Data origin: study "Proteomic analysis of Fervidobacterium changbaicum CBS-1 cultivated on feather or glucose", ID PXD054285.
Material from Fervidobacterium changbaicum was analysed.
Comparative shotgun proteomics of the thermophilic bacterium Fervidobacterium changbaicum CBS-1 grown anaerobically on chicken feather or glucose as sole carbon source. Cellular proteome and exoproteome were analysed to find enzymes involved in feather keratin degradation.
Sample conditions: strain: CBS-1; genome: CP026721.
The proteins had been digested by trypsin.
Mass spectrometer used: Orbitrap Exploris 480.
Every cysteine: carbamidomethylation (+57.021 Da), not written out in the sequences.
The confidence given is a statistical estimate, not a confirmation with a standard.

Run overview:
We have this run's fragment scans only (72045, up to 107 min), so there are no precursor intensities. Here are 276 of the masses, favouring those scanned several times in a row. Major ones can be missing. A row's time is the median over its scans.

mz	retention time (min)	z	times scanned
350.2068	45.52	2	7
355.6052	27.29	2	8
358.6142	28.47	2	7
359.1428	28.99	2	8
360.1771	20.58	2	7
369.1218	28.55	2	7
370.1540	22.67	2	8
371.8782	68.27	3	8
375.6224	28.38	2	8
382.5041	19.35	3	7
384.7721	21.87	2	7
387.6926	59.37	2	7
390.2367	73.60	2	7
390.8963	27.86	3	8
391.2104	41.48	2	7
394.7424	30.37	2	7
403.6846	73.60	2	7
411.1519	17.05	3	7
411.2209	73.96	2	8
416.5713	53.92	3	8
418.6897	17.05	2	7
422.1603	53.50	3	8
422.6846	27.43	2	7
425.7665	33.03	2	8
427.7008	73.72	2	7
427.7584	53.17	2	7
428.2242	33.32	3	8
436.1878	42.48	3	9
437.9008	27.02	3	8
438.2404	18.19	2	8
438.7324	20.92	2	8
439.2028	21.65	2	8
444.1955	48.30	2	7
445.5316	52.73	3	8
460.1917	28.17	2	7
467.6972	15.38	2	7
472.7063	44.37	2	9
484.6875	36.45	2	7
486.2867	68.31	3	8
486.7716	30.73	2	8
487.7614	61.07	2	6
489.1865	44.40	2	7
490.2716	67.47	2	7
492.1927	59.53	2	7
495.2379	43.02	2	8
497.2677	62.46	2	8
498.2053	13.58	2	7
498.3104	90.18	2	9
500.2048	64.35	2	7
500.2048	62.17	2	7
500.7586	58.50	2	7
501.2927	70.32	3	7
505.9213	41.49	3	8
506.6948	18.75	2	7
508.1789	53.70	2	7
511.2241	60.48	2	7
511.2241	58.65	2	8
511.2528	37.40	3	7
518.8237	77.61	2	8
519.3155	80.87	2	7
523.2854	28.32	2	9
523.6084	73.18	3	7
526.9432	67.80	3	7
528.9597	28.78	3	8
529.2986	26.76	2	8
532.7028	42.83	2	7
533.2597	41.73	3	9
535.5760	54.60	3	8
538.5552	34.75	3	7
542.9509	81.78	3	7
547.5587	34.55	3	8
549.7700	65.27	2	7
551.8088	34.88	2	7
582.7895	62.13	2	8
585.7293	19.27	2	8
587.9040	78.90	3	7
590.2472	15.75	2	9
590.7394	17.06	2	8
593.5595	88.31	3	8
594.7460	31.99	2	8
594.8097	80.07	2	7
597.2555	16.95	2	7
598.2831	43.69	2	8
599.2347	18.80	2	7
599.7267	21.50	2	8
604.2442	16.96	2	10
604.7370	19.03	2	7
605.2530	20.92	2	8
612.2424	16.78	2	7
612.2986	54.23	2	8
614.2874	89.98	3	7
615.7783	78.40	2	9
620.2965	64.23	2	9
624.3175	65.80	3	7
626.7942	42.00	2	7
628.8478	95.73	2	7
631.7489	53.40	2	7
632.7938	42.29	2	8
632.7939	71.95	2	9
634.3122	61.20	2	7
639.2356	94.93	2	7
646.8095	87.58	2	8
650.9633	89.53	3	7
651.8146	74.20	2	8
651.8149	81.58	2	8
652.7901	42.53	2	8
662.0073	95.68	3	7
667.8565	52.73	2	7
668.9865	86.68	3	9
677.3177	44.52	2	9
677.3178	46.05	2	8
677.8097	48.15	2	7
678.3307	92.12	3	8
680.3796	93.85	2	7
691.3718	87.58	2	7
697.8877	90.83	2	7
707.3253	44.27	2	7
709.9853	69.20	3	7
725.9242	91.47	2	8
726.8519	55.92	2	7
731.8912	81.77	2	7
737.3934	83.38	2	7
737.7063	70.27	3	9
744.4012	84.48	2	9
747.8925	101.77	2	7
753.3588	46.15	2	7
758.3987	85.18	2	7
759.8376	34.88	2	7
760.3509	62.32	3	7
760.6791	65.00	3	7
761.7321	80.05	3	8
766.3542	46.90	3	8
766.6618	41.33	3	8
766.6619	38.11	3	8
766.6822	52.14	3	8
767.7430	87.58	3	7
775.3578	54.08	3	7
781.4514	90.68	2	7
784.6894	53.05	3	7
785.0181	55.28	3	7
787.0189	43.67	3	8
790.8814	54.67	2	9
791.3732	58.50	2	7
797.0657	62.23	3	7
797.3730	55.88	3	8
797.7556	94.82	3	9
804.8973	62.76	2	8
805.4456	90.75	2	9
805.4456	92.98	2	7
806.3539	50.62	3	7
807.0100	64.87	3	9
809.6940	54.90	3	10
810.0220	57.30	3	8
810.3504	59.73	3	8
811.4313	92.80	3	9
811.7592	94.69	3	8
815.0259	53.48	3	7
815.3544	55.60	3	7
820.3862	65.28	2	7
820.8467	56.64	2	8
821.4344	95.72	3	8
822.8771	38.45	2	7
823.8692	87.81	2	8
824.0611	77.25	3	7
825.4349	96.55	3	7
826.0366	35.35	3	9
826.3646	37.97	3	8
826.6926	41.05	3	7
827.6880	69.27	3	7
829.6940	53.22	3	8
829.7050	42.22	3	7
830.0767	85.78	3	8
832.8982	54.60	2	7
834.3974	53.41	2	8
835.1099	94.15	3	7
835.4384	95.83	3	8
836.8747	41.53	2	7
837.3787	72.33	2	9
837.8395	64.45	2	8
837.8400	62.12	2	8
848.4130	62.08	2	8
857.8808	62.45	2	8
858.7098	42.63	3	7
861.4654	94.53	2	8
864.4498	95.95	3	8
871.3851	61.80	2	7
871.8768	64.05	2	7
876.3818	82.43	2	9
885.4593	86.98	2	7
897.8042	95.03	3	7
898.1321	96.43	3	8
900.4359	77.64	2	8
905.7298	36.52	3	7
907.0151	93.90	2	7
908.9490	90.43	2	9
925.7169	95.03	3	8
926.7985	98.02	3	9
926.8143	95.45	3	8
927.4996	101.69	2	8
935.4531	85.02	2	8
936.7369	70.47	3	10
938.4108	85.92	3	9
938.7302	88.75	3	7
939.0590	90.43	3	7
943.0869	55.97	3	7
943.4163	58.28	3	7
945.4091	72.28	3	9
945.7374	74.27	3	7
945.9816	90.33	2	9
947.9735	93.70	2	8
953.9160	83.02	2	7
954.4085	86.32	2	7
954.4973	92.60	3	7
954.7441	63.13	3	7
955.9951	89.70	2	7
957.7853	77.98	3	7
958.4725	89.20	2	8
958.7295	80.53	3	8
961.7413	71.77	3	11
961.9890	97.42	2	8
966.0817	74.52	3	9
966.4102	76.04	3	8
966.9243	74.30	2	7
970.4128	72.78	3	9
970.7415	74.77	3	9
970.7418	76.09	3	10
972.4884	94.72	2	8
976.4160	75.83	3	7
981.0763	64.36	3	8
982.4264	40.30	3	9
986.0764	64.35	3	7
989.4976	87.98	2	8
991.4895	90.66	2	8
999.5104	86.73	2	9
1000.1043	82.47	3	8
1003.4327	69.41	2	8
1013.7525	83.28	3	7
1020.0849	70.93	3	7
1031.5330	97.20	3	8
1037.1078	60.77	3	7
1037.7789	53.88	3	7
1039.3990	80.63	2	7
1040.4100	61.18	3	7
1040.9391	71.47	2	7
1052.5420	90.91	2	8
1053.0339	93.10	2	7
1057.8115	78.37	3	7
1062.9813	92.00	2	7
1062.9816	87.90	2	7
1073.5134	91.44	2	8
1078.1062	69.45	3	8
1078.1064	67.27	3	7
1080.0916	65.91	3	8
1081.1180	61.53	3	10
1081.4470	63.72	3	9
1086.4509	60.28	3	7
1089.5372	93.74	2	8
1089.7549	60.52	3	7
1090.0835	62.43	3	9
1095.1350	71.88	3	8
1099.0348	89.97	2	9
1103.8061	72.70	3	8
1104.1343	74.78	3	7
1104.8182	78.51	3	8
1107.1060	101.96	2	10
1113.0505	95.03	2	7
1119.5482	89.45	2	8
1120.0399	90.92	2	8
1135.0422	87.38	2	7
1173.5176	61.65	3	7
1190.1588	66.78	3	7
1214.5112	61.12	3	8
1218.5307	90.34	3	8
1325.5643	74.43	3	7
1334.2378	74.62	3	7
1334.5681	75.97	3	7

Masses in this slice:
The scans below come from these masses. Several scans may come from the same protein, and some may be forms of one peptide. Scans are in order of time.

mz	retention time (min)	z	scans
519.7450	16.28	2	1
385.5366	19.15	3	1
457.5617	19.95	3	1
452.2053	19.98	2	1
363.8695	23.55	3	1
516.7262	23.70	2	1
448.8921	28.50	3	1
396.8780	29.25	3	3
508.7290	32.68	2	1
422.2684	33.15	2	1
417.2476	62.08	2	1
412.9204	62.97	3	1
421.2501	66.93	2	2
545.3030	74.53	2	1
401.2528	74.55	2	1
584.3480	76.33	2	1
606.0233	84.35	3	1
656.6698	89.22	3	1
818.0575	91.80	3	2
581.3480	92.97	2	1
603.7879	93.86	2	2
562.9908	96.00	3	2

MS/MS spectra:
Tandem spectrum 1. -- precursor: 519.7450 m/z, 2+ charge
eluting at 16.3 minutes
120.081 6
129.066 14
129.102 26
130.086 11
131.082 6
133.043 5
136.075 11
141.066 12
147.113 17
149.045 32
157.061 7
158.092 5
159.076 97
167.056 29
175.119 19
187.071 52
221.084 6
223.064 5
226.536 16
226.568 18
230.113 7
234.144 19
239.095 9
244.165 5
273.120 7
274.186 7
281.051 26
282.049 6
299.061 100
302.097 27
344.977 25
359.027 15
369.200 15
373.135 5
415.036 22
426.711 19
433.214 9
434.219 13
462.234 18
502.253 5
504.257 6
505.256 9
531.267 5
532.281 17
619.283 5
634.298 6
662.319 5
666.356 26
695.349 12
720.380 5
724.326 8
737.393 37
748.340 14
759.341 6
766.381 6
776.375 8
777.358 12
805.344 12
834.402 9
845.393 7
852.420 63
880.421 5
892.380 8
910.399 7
Putative peptide: DADAFRESK
Probability correct: 99%
From: ABC transporter substrate-binding protein (CBS1_00510, A0ABX5QPI8)
Fragment ions: 120.081 (Imm-F); 129.102 (y(1)-H2O); 130.086 (y(1)-NH3); 147.113 (y(1)); 159.076 (a(2)); 187.071 (b(2)); 234.144 (y(2)); 302.097 (b(3)); 369.200 (y(6) 2+); 373.135 (b(4)); 426.711 (y(7) 2+); 462.234 (y(8) 2+); 504.257 (AFRE internal); 666.356 (y(5)); 737.393 (y(6)); 805.344 (b(7)); 834.402 (y(7)-H2O); 852.420 (y(7)); 892.380 (b(8))

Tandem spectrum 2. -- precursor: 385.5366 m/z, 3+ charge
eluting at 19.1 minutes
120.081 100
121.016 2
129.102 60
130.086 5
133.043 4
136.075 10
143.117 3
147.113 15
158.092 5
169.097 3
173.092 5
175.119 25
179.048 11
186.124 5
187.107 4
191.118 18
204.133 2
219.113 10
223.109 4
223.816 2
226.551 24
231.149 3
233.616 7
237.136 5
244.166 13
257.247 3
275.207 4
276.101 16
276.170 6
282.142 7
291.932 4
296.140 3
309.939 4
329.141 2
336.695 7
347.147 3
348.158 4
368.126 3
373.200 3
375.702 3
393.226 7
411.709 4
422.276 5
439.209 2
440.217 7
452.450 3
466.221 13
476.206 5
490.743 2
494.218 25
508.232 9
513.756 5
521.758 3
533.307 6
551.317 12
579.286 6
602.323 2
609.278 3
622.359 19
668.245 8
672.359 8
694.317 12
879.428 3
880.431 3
Putative peptide: KFGKDADAFR
Probability correct: 99%
From: ABC transporter substrate-binding protein (CBS1_00510, A0ABX5QPI8)
Fragment ions: 120.081 (Imm-F); 158.092 (y(1)-NH3); 175.119 (y(1)); 231.149 (b(4) 2+); 276.170 (b(2)); 393.226 (y(3)); 411.709 (y(7) 2+); 440.217 (y(8) 2+); 490.743 (b(9) 2+); 513.756 (y(9) 2+); 579.286 (y(5)); 694.317 (y(6)); 879.428 (y(8)); 880.431 (y(8) M+1)

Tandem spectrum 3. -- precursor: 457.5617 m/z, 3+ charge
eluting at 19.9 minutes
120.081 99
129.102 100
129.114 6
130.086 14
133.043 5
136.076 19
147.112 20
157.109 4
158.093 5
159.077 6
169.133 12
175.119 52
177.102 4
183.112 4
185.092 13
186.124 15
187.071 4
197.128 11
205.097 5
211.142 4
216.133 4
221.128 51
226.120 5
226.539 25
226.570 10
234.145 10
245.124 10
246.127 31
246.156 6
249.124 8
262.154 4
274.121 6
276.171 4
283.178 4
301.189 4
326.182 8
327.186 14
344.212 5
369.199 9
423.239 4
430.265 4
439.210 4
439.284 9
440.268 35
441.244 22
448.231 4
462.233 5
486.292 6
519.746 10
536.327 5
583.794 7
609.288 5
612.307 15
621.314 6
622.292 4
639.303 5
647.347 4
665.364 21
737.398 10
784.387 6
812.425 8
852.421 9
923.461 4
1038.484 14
Relative to scan 1, the neutral mass is about 332.19 Da heavier. The peaks in common include that scan's y(1), y(2), y(6), y(6) 2+, y(7) and y(8) 2+.
Putative peptide: FGKDADAFRESK
Probability correct: 99%
From: ABC transporter substrate-binding protein (CBS1_00510, A0ABX5QPI8)
Fragment ions: 120.081 (Imm-F); 129.102 (y(1)-H2O); 129.114 (Imm-R); 130.086 (y(1)-NH3); 147.112 (y(1)); 158.093 (b(3)-H2O 2+); 177.102 (a(2)); 205.097 (b(2)); 216.133 (y(2)-H2O); 234.145 (y(2)); 369.199 (y(6) 2+); 462.233 (y(8) 2+); 519.746 (y(9) 2+); 583.794 (y(10) 2+); 612.307 (y(11) 2+); 737.398 (y(6)); 852.421 (y(7)); 923.461 (y(8)); 1038.484 (y(9))

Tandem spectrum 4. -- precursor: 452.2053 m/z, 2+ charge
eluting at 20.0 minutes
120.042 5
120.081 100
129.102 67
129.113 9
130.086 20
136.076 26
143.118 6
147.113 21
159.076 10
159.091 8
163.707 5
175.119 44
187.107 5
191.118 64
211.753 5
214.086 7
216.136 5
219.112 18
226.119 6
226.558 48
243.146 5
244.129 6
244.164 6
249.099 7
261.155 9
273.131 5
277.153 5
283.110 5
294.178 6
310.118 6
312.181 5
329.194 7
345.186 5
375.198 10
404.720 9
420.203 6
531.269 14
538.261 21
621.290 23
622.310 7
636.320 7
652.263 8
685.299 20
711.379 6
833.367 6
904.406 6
Putative peptide: AFM[Oxidation]YNNK
Probability correct: 99%
From: ABC transporter substrate-binding protein (CBS1_00510, A0ABX5QPI8)
Fragment ions: 120.081 (Imm-F); 129.102 (y(1)-H2O); 130.086 (y(1)-NH3); 136.076 (Imm-Y); 147.113 (y(1)); 191.118 (a(2)); 219.112 (b(2)); 243.146 (y(2)-H2O); 244.129 (y(2)-NH3); 261.155 (y(2)); 375.198 (y(3)); 420.203 (parent-CH4SO 2+); 538.261 (y(4)); 685.299 (y(5))

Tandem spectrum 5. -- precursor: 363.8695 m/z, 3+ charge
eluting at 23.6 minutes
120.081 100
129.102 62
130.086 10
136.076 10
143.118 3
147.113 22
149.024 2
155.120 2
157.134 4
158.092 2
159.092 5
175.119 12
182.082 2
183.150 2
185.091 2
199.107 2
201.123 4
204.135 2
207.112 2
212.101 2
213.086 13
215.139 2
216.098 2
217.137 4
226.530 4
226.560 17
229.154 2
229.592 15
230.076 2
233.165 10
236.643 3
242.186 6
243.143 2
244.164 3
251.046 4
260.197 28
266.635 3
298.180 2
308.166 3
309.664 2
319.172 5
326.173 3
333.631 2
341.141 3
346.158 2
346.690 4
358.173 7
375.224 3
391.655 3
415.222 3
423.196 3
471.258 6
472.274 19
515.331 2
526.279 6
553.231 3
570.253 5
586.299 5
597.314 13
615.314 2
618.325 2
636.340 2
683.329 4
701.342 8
Putative peptide: FLKNDPDIK
Probability correct: 99%
From: ABC transporter substrate-binding protein (CBS1_00510, A0ABX5QPI8)
Fragment ions: 120.081 (Imm-F); 129.102 (y(1)-H2O); 130.086 (y(1)-NH3); 147.113 (y(1)); 185.091 (DP-CO internal); 213.086 (DP internal); 230.076 (ND internal); 233.165 (a(2)); 236.643 (y(4) 2+); 242.186 (y(2)-H2O); 243.143 (b(4)-H2O 2+); 260.197 (y(2)); 309.664 (b(5) 2+); 326.173 (PDI internal); 358.173 (KND internal); 375.224 (y(3)); 415.222 (y(7) 2+); 471.258 (LKND internal); 472.274 (y(4)); 618.325 (b(5)); 683.329 (y(6)-H2O); 701.342 (y(6))

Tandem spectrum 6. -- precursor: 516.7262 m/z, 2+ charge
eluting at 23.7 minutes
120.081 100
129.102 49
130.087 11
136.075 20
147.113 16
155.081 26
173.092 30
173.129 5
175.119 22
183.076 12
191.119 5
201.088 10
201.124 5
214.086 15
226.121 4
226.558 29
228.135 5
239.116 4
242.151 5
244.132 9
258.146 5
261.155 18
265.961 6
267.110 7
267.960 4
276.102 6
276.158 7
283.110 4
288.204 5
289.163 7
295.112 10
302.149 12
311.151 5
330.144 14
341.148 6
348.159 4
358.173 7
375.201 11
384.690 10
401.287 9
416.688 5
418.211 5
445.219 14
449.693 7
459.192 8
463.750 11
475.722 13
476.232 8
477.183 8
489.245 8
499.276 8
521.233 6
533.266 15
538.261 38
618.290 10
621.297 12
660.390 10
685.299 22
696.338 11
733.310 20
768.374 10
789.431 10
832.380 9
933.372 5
Relative to scan 4, the neutral mass is about 129.04 Da heavier. The peaks in common include scan 4's y(1), y(2), y(3), y(4) and y(5). Shifted by that mass: that scan's b(2) to 348.159 (b(3) here).
Putative peptide: EAFM[Oxidation]YNNK
Probability correct: 99%
From: ABC transporter substrate-binding protein (CBS1_00510, A0ABX5QPI8)
Fragment ions: 120.081 (Imm-F); 129.102 (y(1)-H2O); 130.087 (y(1)-NH3); 136.075 (Imm-Y); 147.113 (y(1)); 173.092 (a(2)); 183.076 (b(2)-H2O); 201.088 (b(2)); 244.132 (y(2)-NH3); 261.155 (y(2)); 295.112 (FM[Oxidation] internal); 330.144 (b(3)-H2O); 348.159 (b(3)); 358.173 (y(3)-NH3); 375.201 (y(3)); 384.690 (y(6)-CH4SO 2+); 416.688 (y(6) 2+); 477.183 (b(4)-H2O); 521.233 (y(4)-NH3); 538.261 (y(4)); 621.297 (y(5)-CH4SO); 685.299 (y(5)); 768.374 (y(6)-CH4SO); 832.380 (y(6))

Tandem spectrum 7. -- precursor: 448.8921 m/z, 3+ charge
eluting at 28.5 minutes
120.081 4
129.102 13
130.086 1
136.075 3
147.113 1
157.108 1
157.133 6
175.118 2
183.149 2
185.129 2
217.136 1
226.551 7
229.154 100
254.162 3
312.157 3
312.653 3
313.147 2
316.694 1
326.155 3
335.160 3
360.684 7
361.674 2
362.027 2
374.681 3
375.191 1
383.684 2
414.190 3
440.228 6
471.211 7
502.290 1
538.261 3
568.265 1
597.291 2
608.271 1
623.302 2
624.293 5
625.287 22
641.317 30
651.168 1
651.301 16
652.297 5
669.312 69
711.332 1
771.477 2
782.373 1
Putative peptide: ALKEAFM[Oxidation]YNNK
Probability correct: 90%
From: ABC transporter substrate-binding protein (CBS1_00510, A0ABX5QPI8)
Fragment ions: 120.081 (Imm-F); 129.102 (y(1)-H2O); 130.086 (y(1)-NH3); 136.075 (Imm-Y); 147.113 (y(1)); 157.133 (a(2)); 185.129 (b(2)); 538.261 (y(4))

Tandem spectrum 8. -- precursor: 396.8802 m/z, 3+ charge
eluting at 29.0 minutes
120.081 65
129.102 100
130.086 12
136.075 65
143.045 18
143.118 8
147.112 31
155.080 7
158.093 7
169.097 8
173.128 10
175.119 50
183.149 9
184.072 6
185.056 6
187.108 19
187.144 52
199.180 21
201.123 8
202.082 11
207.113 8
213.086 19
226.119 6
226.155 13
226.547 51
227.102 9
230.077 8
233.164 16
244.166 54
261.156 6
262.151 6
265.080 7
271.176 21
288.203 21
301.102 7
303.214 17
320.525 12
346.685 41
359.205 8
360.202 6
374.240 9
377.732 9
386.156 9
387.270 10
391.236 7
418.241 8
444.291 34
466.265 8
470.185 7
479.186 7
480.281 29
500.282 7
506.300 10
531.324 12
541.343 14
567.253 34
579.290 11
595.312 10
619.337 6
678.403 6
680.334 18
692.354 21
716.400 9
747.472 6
Putative peptide: NDPDIKYVPK
Probability correct: 85%
Competing matches: anything else, probability 15%
From: ABC transporter substrate-binding protein (CBS1_00510, A0ABX5QPI8)
Fragment ions: 129.102 (y(1)-H2O); 130.086 (y(1)-NH3); 136.075 (Imm-Y); 147.112 (y(1)); 202.082 (a(2)); 226.155 (y(2)-H2O); 230.077 (b(2)); 244.166 (y(2)); 320.525 (y(8) 3+); 374.240 (y(6) 2+); 391.236 (KYV internal); 480.281 (y(8) 2+); 506.300 (y(4)); 716.400 (PDIKYV internal); 747.472 (y(6))

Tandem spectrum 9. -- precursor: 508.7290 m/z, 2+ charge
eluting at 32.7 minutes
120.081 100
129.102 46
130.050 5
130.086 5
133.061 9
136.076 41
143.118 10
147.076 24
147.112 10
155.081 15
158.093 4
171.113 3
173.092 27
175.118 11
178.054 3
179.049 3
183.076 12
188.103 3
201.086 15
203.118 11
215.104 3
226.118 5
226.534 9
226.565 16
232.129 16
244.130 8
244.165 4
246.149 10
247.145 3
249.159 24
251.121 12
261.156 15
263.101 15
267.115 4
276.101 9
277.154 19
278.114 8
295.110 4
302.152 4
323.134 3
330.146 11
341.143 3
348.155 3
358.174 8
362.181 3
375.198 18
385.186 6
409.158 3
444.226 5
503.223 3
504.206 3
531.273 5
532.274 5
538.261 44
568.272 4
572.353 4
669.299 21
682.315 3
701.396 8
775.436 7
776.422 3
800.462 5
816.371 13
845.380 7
Relative to scan 6, this peptide measures about 15.99 Da lighter. Shared peaks include scan 6's b(2), b(3), y(1), y(2), y(3) and y(4). Shifted by that mass: that scan's y(5) to 669.299, y(6) to 816.371.
Putative peptide: EAFMYNNK
Probability correct: 99%
From: ABC transporter substrate-binding protein (CBS1_00510, A0ABX5QPI8)
Fragment ions: 120.081 (Imm-F); 129.102 (y(1)-H2O); 130.086 (y(1)-NH3); 136.076 (Imm-Y); 147.112 (y(1)); 173.092 (a(2)); 183.076 (b(2)-H2O); 201.086 (b(2)); 244.130 (y(2)-NH3); 261.156 (y(2)); 267.115 (MY-CO internal); 278.114 (YN internal); 295.110 (MY internal); 330.146 (b(3)-H2O); 348.155 (b(3)); 358.174 (y(3)-NH3); 375.198 (y(3)); 538.261 (y(4)); 669.299 (y(5)); 816.371 (y(6))

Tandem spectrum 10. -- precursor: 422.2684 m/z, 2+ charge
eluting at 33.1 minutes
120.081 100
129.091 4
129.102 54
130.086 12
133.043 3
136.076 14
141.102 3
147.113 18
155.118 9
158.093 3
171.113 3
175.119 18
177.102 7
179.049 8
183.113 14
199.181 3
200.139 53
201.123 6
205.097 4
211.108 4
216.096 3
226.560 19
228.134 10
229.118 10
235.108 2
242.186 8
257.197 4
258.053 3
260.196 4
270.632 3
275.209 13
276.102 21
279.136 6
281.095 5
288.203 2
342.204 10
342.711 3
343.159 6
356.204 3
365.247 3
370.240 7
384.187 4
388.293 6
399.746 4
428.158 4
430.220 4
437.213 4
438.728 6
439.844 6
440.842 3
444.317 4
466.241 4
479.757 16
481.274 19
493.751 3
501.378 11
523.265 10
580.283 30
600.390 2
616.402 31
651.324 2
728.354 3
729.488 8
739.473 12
Putative peptide: NLDLLKK
Probability correct: 98%
From: ABC transporter substrate-binding protein (CBS1_00510, A0ABX5QPI8)
Fragment ions: 129.102 (y(1)-H2O); 130.086 (y(1)-NH3); 147.113 (y(1)); 200.139 (a(2)); 211.108 (b(2)-NH3); 228.134 (b(2)); 257.197 (y(2)-H2O); 275.209 (y(2)); 342.204 (LDL internal); 343.159 (b(3)); 365.247 (y(6) 2+); 388.293 (y(3)); 501.378 (y(4)); 616.402 (y(5)); 729.488 (y(6))

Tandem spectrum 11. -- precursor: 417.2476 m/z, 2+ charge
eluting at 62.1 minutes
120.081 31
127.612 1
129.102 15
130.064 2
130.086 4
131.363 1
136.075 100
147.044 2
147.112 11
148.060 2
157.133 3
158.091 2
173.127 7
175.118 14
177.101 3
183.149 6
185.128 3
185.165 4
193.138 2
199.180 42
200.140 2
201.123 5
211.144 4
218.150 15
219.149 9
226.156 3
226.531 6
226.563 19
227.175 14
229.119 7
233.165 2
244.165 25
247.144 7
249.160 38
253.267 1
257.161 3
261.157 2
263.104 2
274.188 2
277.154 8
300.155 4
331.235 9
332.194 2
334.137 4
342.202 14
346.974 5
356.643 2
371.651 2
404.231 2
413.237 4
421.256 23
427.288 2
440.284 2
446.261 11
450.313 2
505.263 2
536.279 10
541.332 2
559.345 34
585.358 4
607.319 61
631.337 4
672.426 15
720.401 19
Putative peptide: LLADFVR
Probability correct: 99%
From: ATP synthase subunit delta (atpH, A0ABX5QUB4)
Fragment ions: 120.081 (Imm-F); 158.091 (y(1)-NH3); 175.118 (y(1)); 199.180 (a(2)); 227.175 (b(2)); 257.161 (y(2)-NH3); 274.188 (y(2)); 300.155 (LAD internal); 334.137 (ADF internal); 404.231 (y(3)-NH3); 413.237 (b(4)); 421.256 (y(3)); 536.279 (y(4)); 607.319 (y(5)); 720.401 (y(6))

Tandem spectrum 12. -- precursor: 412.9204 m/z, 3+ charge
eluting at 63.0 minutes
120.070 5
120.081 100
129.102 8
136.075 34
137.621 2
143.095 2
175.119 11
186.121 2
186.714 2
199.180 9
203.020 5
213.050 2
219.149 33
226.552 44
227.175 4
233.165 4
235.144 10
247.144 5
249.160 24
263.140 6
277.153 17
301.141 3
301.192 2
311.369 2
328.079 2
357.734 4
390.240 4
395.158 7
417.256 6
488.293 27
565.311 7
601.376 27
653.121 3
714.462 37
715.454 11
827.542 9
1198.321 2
Putative peptide: FVYLLIANKR
Probability correct: 99%
From: ATP synthase subunit delta (atpH, A0ABX5QUB4)
Fragment ions: 120.081 (Imm-F); 136.075 (Imm-Y); 175.119 (y(1)); 199.180 (LL-CO internal); 219.149 (a(2)); 227.175 (LL internal); 235.144 (VY-CO internal); 247.144 (b(2)); 249.160 (YL-CO internal); 263.140 (VY internal); 277.153 (YL internal); 301.192 (y(5) 2+); 357.734 (y(6) 2+); 390.240 (YLL internal); 417.256 (y(3)); 488.293 (y(4)); 601.376 (y(5)); 714.462 (y(6)); 827.542 (y(7))

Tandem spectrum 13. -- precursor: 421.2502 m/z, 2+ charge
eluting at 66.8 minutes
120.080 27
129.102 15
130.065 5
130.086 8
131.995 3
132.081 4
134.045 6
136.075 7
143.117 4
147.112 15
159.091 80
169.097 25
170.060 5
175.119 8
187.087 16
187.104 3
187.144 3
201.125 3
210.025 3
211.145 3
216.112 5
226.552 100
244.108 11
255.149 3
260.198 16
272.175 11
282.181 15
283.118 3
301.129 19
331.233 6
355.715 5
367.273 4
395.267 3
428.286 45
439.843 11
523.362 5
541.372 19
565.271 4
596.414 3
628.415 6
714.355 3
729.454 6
Putative peptide: GGWIPAIK
Probability correct: 50%
Competing matches: GGWLPAIK, probability 50%
These differ only by I and L, which have the same mass.
From: ABC transporter substrate-binding protein (CBS1_00510, A0ABX5QPI8)
Fragment ions, assuming the first: 129.102 (y(1)-H2O); 130.086 (y(1)-NH3); 147.112 (y(1)); 159.091 (Imm-W); 260.198 (y(2)); 282.181 (IPA internal); 283.118 (b(3)-H2O); 301.129 (b(3)); 331.233 (y(3)); 355.715 (y(6)-NH3 2+); 395.267 (IPAI internal); 428.286 (y(4)); 541.372 (y(5))

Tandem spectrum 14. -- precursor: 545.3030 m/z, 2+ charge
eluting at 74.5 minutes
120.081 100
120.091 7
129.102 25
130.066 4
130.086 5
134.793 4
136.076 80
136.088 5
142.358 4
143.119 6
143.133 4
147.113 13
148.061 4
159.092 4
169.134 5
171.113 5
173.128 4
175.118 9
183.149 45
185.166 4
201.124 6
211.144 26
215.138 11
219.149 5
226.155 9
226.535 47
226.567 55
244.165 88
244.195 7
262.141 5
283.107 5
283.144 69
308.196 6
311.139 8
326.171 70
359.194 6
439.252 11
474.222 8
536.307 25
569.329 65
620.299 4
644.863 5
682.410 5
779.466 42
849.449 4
Putative peptide: FYPLPLDPK
Probability correct: 99%
From: ABC transporter substrate-binding protein (CBS1_00510, A0ABX5QPI8)
Fragment ions: 120.081 (Imm-F); 129.102 (y(1)-H2O); 130.086 (y(1)-NH3); 136.076 (Imm-Y); 147.113 (y(1)); 183.149 (PL-CO internal); 211.144 (PL internal); 226.155 (y(2)-H2O); 244.165 (y(2)); 283.144 (a(2)); 308.196 (PLP internal); 311.139 (b(2)); 326.171 (PLD internal); 359.194 (y(3)); 439.252 (LPLD internal); 536.307 (PLPLD internal); 569.329 (y(5)); 682.410 (y(6)); 779.466 (y(7))

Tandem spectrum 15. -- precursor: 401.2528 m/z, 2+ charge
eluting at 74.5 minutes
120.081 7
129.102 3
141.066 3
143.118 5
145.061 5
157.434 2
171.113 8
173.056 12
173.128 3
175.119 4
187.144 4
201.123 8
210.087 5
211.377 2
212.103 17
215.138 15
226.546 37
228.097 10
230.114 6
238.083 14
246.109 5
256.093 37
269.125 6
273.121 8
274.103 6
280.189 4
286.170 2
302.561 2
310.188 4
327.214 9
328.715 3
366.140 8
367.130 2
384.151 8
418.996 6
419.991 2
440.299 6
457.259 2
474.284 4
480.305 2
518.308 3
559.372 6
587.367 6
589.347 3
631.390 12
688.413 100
Putative peptide: IGLRFPV
Probability correct: 98%
From: ABC transporter substrate-binding protein (CBS1_00510, A0ABX5QPI8)
Fragment ions: 120.081 (Imm-F); 143.118 (a(2)); 171.113 (b(2)); 215.138 (y(2)); 327.214 (GLR internal); 440.299 (b(4)); 474.284 (GLRF internal); 518.308 (y(4)); 559.372 (a(5)); 587.367 (b(5)); 631.390 (y(5)); 688.413 (y(6))

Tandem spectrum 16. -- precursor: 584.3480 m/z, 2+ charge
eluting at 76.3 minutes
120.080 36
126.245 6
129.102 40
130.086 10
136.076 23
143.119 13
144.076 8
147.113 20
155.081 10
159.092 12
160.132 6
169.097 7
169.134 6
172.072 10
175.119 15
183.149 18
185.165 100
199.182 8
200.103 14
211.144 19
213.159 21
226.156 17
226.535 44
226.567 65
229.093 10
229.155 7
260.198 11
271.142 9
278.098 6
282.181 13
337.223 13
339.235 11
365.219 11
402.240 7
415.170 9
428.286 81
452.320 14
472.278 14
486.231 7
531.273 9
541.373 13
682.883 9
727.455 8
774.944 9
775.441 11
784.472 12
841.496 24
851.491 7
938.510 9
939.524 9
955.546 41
Putative peptide: LVNGGWIPAIK
Probability correct: 50%
Competing matches: LVNGGWLPAIK, probability 50%
These differ only by I and L, which have the same mass.
From: ABC transporter substrate-binding protein (CBS1_00510, A0ABX5QPI8)
Fragment ions, assuming the first: 129.102 (y(1)-H2O); 130.086 (y(1)-NH3); 147.113 (y(1)); 159.092 (Imm-W); 185.165 (a(2)); 213.159 (b(2)); 229.093 (NGG internal); 260.198 (y(2)); 271.142 (VNG internal); 282.181 (IPA internal); 428.286 (y(4)); 541.373 (y(5)); 727.455 (y(6)); 784.472 (y(7)); 841.496 (y(8)); 938.510 (y(9)-NH3); 955.546 (y(9))

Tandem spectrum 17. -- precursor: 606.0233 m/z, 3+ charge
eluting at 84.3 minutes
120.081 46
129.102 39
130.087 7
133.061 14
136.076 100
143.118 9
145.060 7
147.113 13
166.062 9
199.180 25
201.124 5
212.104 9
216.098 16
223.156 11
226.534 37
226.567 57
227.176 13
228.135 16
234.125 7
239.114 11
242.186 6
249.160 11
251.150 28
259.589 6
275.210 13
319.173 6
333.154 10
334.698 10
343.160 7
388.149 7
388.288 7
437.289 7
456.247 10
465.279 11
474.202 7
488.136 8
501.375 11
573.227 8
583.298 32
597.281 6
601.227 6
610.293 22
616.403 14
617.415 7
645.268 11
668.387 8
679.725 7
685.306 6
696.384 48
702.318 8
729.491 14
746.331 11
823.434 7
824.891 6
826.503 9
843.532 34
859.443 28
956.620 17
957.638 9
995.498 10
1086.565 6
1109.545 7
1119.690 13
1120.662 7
Putative peptide: LHFQGIYLNLDLLKK with an M+1 precursor
Probability correct: 99%
From: ABC transporter substrate-binding protein (CBS1_00510, A0ABX5QPI8)
Fragment ions: 120.081 (Imm-F); 129.102 (y(1)-H2O); 130.087 (y(1)-NH3); 136.076 (Imm-Y); 147.113 (y(1)); 199.180 (LL-CO internal); 223.156 (a(2)); 227.176 (LL internal); 228.135 (LN internal); 242.186 (LK internal); 251.150 (b(2)); 275.210 (y(2)); 333.154 (FQG internal); 343.160 (NLD internal); 388.288 (y(3)); 456.247 (LNLD internal); 501.375 (y(4)); 583.298 (b(5)); 616.403 (y(5)); 668.387 (a(6)); 696.384 (b(6)); 729.491 (y(6)); 826.503 (y(7)-NH3); 843.532 (y(7)); 859.443 (b(7)); 956.620 (y(8)); 1086.565 (b(9)); 1119.690 (y(9))

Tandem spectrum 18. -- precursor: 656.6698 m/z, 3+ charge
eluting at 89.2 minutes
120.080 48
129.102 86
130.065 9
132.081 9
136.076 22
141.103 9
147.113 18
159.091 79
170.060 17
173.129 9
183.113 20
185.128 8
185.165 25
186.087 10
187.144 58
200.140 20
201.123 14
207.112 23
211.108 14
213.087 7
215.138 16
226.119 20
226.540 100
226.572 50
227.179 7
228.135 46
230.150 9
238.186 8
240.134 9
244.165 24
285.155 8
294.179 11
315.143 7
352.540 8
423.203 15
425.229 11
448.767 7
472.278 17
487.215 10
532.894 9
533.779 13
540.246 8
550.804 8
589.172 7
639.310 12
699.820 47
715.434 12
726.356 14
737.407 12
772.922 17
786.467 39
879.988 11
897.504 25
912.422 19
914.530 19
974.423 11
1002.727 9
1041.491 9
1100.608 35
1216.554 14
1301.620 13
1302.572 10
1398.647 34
Putative peptide: LNLTKPPYEWSVDMFK
Probability correct: 99%
From: ABC transporter substrate-binding protein (CBS1_00510, A0ABX5QPI8)
Fragment ions: 120.080 (Imm-F); 129.102 (y(1)-H2O); 136.076 (Imm-Y); 147.113 (y(1)); 159.091 (Imm-W); 200.140 (a(2)); 211.108 (b(2)-NH3); 228.135 (b(2)); 294.179 (y(2)); 425.229 (y(3)); 540.246 (y(4)); 639.310 (y(5)); 699.820 (y(11) 2+); 726.356 (y(6)); 912.422 (y(7)); 1041.491 (y(8)); 1398.647 (y(11))

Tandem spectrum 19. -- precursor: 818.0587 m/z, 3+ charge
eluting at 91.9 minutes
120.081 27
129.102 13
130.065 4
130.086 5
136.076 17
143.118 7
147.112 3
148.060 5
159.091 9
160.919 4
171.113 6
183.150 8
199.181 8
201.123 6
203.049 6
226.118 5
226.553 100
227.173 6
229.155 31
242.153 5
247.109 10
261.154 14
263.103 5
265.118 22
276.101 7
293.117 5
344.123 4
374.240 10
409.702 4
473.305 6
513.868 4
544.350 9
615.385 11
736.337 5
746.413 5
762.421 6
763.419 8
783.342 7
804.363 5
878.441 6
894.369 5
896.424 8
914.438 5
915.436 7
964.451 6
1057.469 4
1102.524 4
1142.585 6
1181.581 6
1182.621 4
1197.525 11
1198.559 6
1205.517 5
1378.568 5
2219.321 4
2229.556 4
Putative peptide: EYSGINHLWDFDNVM[Oxidation]AAVLNK
Probability correct: 90%
From: ABC transporter substrate-binding protein (CBS1_00510, A0ABX5QPI8)
Fragment ions: 120.081 (Imm-F); 129.102 (y(1)-H2O); 130.086 (y(1)-NH3); 136.076 (Imm-Y); 147.112 (y(1)); 159.091 (Imm-W); 242.153 (AAV internal); 261.154 (y(2)); 265.118 (a(2)); 293.117 (b(2)); 374.240 (y(3)); 473.305 (y(4)); 544.350 (y(5)); 615.385 (y(6)); 762.421 (y(7)); 783.342 (b(7)-H2O); 896.424 (b(8)-H2O); 914.438 (b(8)); 1197.525 (b(10)-H2O)

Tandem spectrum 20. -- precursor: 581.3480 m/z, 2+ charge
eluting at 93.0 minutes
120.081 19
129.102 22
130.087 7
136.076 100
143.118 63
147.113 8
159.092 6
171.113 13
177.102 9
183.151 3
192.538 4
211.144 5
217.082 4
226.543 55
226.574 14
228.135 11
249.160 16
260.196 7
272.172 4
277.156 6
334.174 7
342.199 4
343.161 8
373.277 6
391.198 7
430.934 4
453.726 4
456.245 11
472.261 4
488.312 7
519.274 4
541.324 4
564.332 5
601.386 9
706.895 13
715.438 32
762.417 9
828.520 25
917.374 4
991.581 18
Putative peptide: GIYLNLDLLK
Probability correct: 99%
From: ABC transporter substrate-binding protein (CBS1_00510, A0ABX5QPI8)
Fragment ions: 129.102 (y(1)-H2O); 130.087 (y(1)-NH3); 136.076 (Imm-Y); 143.118 (a(2)); 147.113 (y(1)); 171.113 (b(2)); 228.135 (LN internal); 249.160 (IY-CO internal); 260.196 (y(2)); 277.156 (IY internal); 334.174 (b(3)); 343.161 (NLD internal); 373.277 (y(3)); 391.198 (YLN internal); 456.245 (LNLD internal); 488.312 (y(4)); 601.386 (y(5)); 715.438 (y(6)); 828.520 (y(7)); 991.581 (y(8))

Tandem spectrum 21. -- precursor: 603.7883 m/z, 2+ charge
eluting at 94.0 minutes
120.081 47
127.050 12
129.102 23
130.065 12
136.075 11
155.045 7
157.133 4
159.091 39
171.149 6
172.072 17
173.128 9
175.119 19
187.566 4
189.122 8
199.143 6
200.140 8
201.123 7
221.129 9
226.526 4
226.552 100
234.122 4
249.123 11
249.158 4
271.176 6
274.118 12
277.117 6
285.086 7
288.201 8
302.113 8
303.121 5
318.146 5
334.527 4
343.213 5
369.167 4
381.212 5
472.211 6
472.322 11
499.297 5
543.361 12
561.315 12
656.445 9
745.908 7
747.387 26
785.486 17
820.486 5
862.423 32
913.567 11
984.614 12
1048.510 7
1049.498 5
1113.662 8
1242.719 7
Putative peptide: GTWDWSWIR
Probability correct: 99%
From: ABC transporter substrate-binding protein (CBS1_00510, A0ABX5QPI8)
Fragment ions: 159.091 (Imm-W); 175.119 (y(1)); 271.176 (y(2)-NH3); 288.201 (y(2)); 561.315 (y(4)); 747.387 (y(5)); 862.423 (y(6)); 1048.510 (y(7))

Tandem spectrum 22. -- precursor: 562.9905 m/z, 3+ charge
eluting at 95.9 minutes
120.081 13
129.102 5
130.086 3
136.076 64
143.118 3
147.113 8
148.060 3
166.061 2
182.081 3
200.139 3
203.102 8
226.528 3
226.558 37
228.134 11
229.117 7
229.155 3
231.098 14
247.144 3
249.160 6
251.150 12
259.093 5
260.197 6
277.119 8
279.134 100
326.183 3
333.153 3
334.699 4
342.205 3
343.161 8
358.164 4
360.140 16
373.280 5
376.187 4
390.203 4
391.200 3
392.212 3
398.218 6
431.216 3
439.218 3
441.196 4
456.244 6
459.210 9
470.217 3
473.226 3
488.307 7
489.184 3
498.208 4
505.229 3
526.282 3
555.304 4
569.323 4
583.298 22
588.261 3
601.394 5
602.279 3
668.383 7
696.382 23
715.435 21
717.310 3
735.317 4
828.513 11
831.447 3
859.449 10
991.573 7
Compared with scan 20, the neutral mass is about 525.27 Da heavier. Recurring here: that scan's y(1), y(2), y(3), y(4), y(5), y(6), y(7) and y(8). Shifted by that mass: that scan's b(2) to 696.382 (b(6) here), b(3) to 859.449 (b(7) here).
Putative peptide: LHFQGIYLNLDLLK
Probability correct: 99%
From: ABC transporter substrate-binding protein (CBS1_00510, A0ABX5QPI8)
Fragment ions: 120.081 (Imm-F); 129.102 (y(1)-H2O); 130.086 (y(1)-NH3); 136.076 (Imm-Y); 147.113 (y(1)); 251.150 (b(2)); 260.197 (y(2)); 333.153 (FQG internal); 342.205 (LDL internal); 343.161 (NLD internal); 373.280 (y(3)); 391.200 (YLN internal); 398.218 (b(3)); 456.244 (LNLD internal); 470.217 (HFQG internal); 488.307 (y(4)); 526.282 (b(4)); 555.304 (a(5)); 583.298 (b(5)); 601.394 (y(5)); 668.383 (a(6)); 696.382 (b(6)); 715.435 (y(6)); 828.513 (y(7)); 831.447 (a(7)); 859.449 (b(7)); 991.573 (y(8))

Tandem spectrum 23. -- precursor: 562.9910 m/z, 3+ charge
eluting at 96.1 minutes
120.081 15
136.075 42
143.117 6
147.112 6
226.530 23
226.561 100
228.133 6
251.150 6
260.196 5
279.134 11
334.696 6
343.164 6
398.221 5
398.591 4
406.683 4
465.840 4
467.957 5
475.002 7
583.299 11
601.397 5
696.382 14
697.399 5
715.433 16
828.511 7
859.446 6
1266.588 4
The same precursor as scan 22 and at about the same time. Shared peaks include scan 22's b(5), b(6), b(7), y(1), y(2), y(5), y(6) and y(7).
Putative peptide: LHFQGIYLNLDLLK
Probability correct: 99%
From: ABC transporter substrate-binding protein (CBS1_00510, A0ABX5QPI8)
Fragment ions: 120.081 (Imm-F); 136.075 (Imm-Y); 147.112 (y(1)); 228.133 (LN internal); 251.150 (b(2)); 260.196 (y(2)); 343.164 (NLD internal); 398.221 (b(3)); 583.299 (b(5)); 601.397 (y(5)); 696.382 (b(6)); 715.433 (y(6)); 828.511 (y(7)); 859.446 (b(7))

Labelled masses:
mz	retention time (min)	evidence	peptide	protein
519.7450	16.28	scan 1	DADAFRESK	ABC transporter substrate-binding protein (A0ABX5QPI8)
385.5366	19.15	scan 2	KFGKDADAFR	ABC transporter substrate-binding protein (A0ABX5QPI8)
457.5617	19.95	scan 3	FGKDADAFRESK	ABC transporter substrate-binding protein (A0ABX5QPI8)
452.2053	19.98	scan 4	AFM[Oxidation]YNNK	ABC transporter substrate-binding protein (A0ABX5QPI8)
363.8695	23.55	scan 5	FLKNDPDIK	ABC transporter substrate-binding protein (A0ABX5QPI8)
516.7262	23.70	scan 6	EAFM[Oxidation]YNNK	ABC transporter substrate-binding protein (A0ABX5QPI8)
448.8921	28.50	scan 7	ALKEAFM[Oxidation]YNNK	ABC transporter substrate-binding protein (A0ABX5QPI8)
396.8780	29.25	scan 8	NDPDIKYVPK	ABC transporter substrate-binding protein (A0ABX5QPI8)
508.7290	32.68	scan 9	EAFMYNNK	ABC transporter substrate-binding protein (A0ABX5QPI8)
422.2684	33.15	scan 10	NLDLLKK	ABC transporter substrate-binding protein (A0ABX5QPI8)
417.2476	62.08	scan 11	LLADFVR	atpH
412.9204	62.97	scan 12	FVYLLIANKR	atpH
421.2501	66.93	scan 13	GGWIPAIK (I or L uncertain)	ABC transporter substrate-binding protein (A0ABX5QPI8)
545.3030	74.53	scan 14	FYPLPLDPK	ABC transporter substrate-binding protein (A0ABX5QPI8)
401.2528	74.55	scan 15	IGLRFPV	ABC transporter substrate-binding protein (A0ABX5QPI8)
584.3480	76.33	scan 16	LVNGGWIPAIK (I or L uncertain)	ABC transporter substrate-binding protein (A0ABX5QPI8)
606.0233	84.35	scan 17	LHFQGIYLNLDLLKK with an M+1 precursor	ABC transporter substrate-binding protein (A0ABX5QPI8)
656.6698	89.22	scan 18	LNLTKPPYEWSVDMFK	ABC transporter substrate-binding protein (A0ABX5QPI8)
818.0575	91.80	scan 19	EYSGINHLWDFDNVM[Oxidation]AAVLNK	ABC transporter substrate-binding protein (A0ABX5QPI8)
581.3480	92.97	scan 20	GIYLNLDLLK	ABC transporter substrate-binding protein (A0ABX5QPI8)
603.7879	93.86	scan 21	GTWDWSWIR	ABC transporter substrate-binding protein (A0ABX5QPI8)
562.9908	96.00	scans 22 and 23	LHFQGIYLNLDLLK	ABC transporter substrate-binding protein (A0ABX5QPI8)

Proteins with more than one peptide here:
- Scans 1, 2, 3, 4, 5, 6, 7, 8, 9, 10, 13, 14, 15, 16, 17, 18, 19, 20, 21, 22 and 23: 19 peptides of ABC transporter substrate-binding protein (CBS1_00510, A0ABX5QPI8). These scans cover residues 101-124, 132-162, 172-192, 208-218, 251-263, 270-278 and 286-301 of its 462 residues.
- Scans 11 and 12: 2 peptides of ATP synthase subunit delta (atpH, A0ABX5QUB4). These scans cover residues 77-86 and 125-131 of its 181 residues.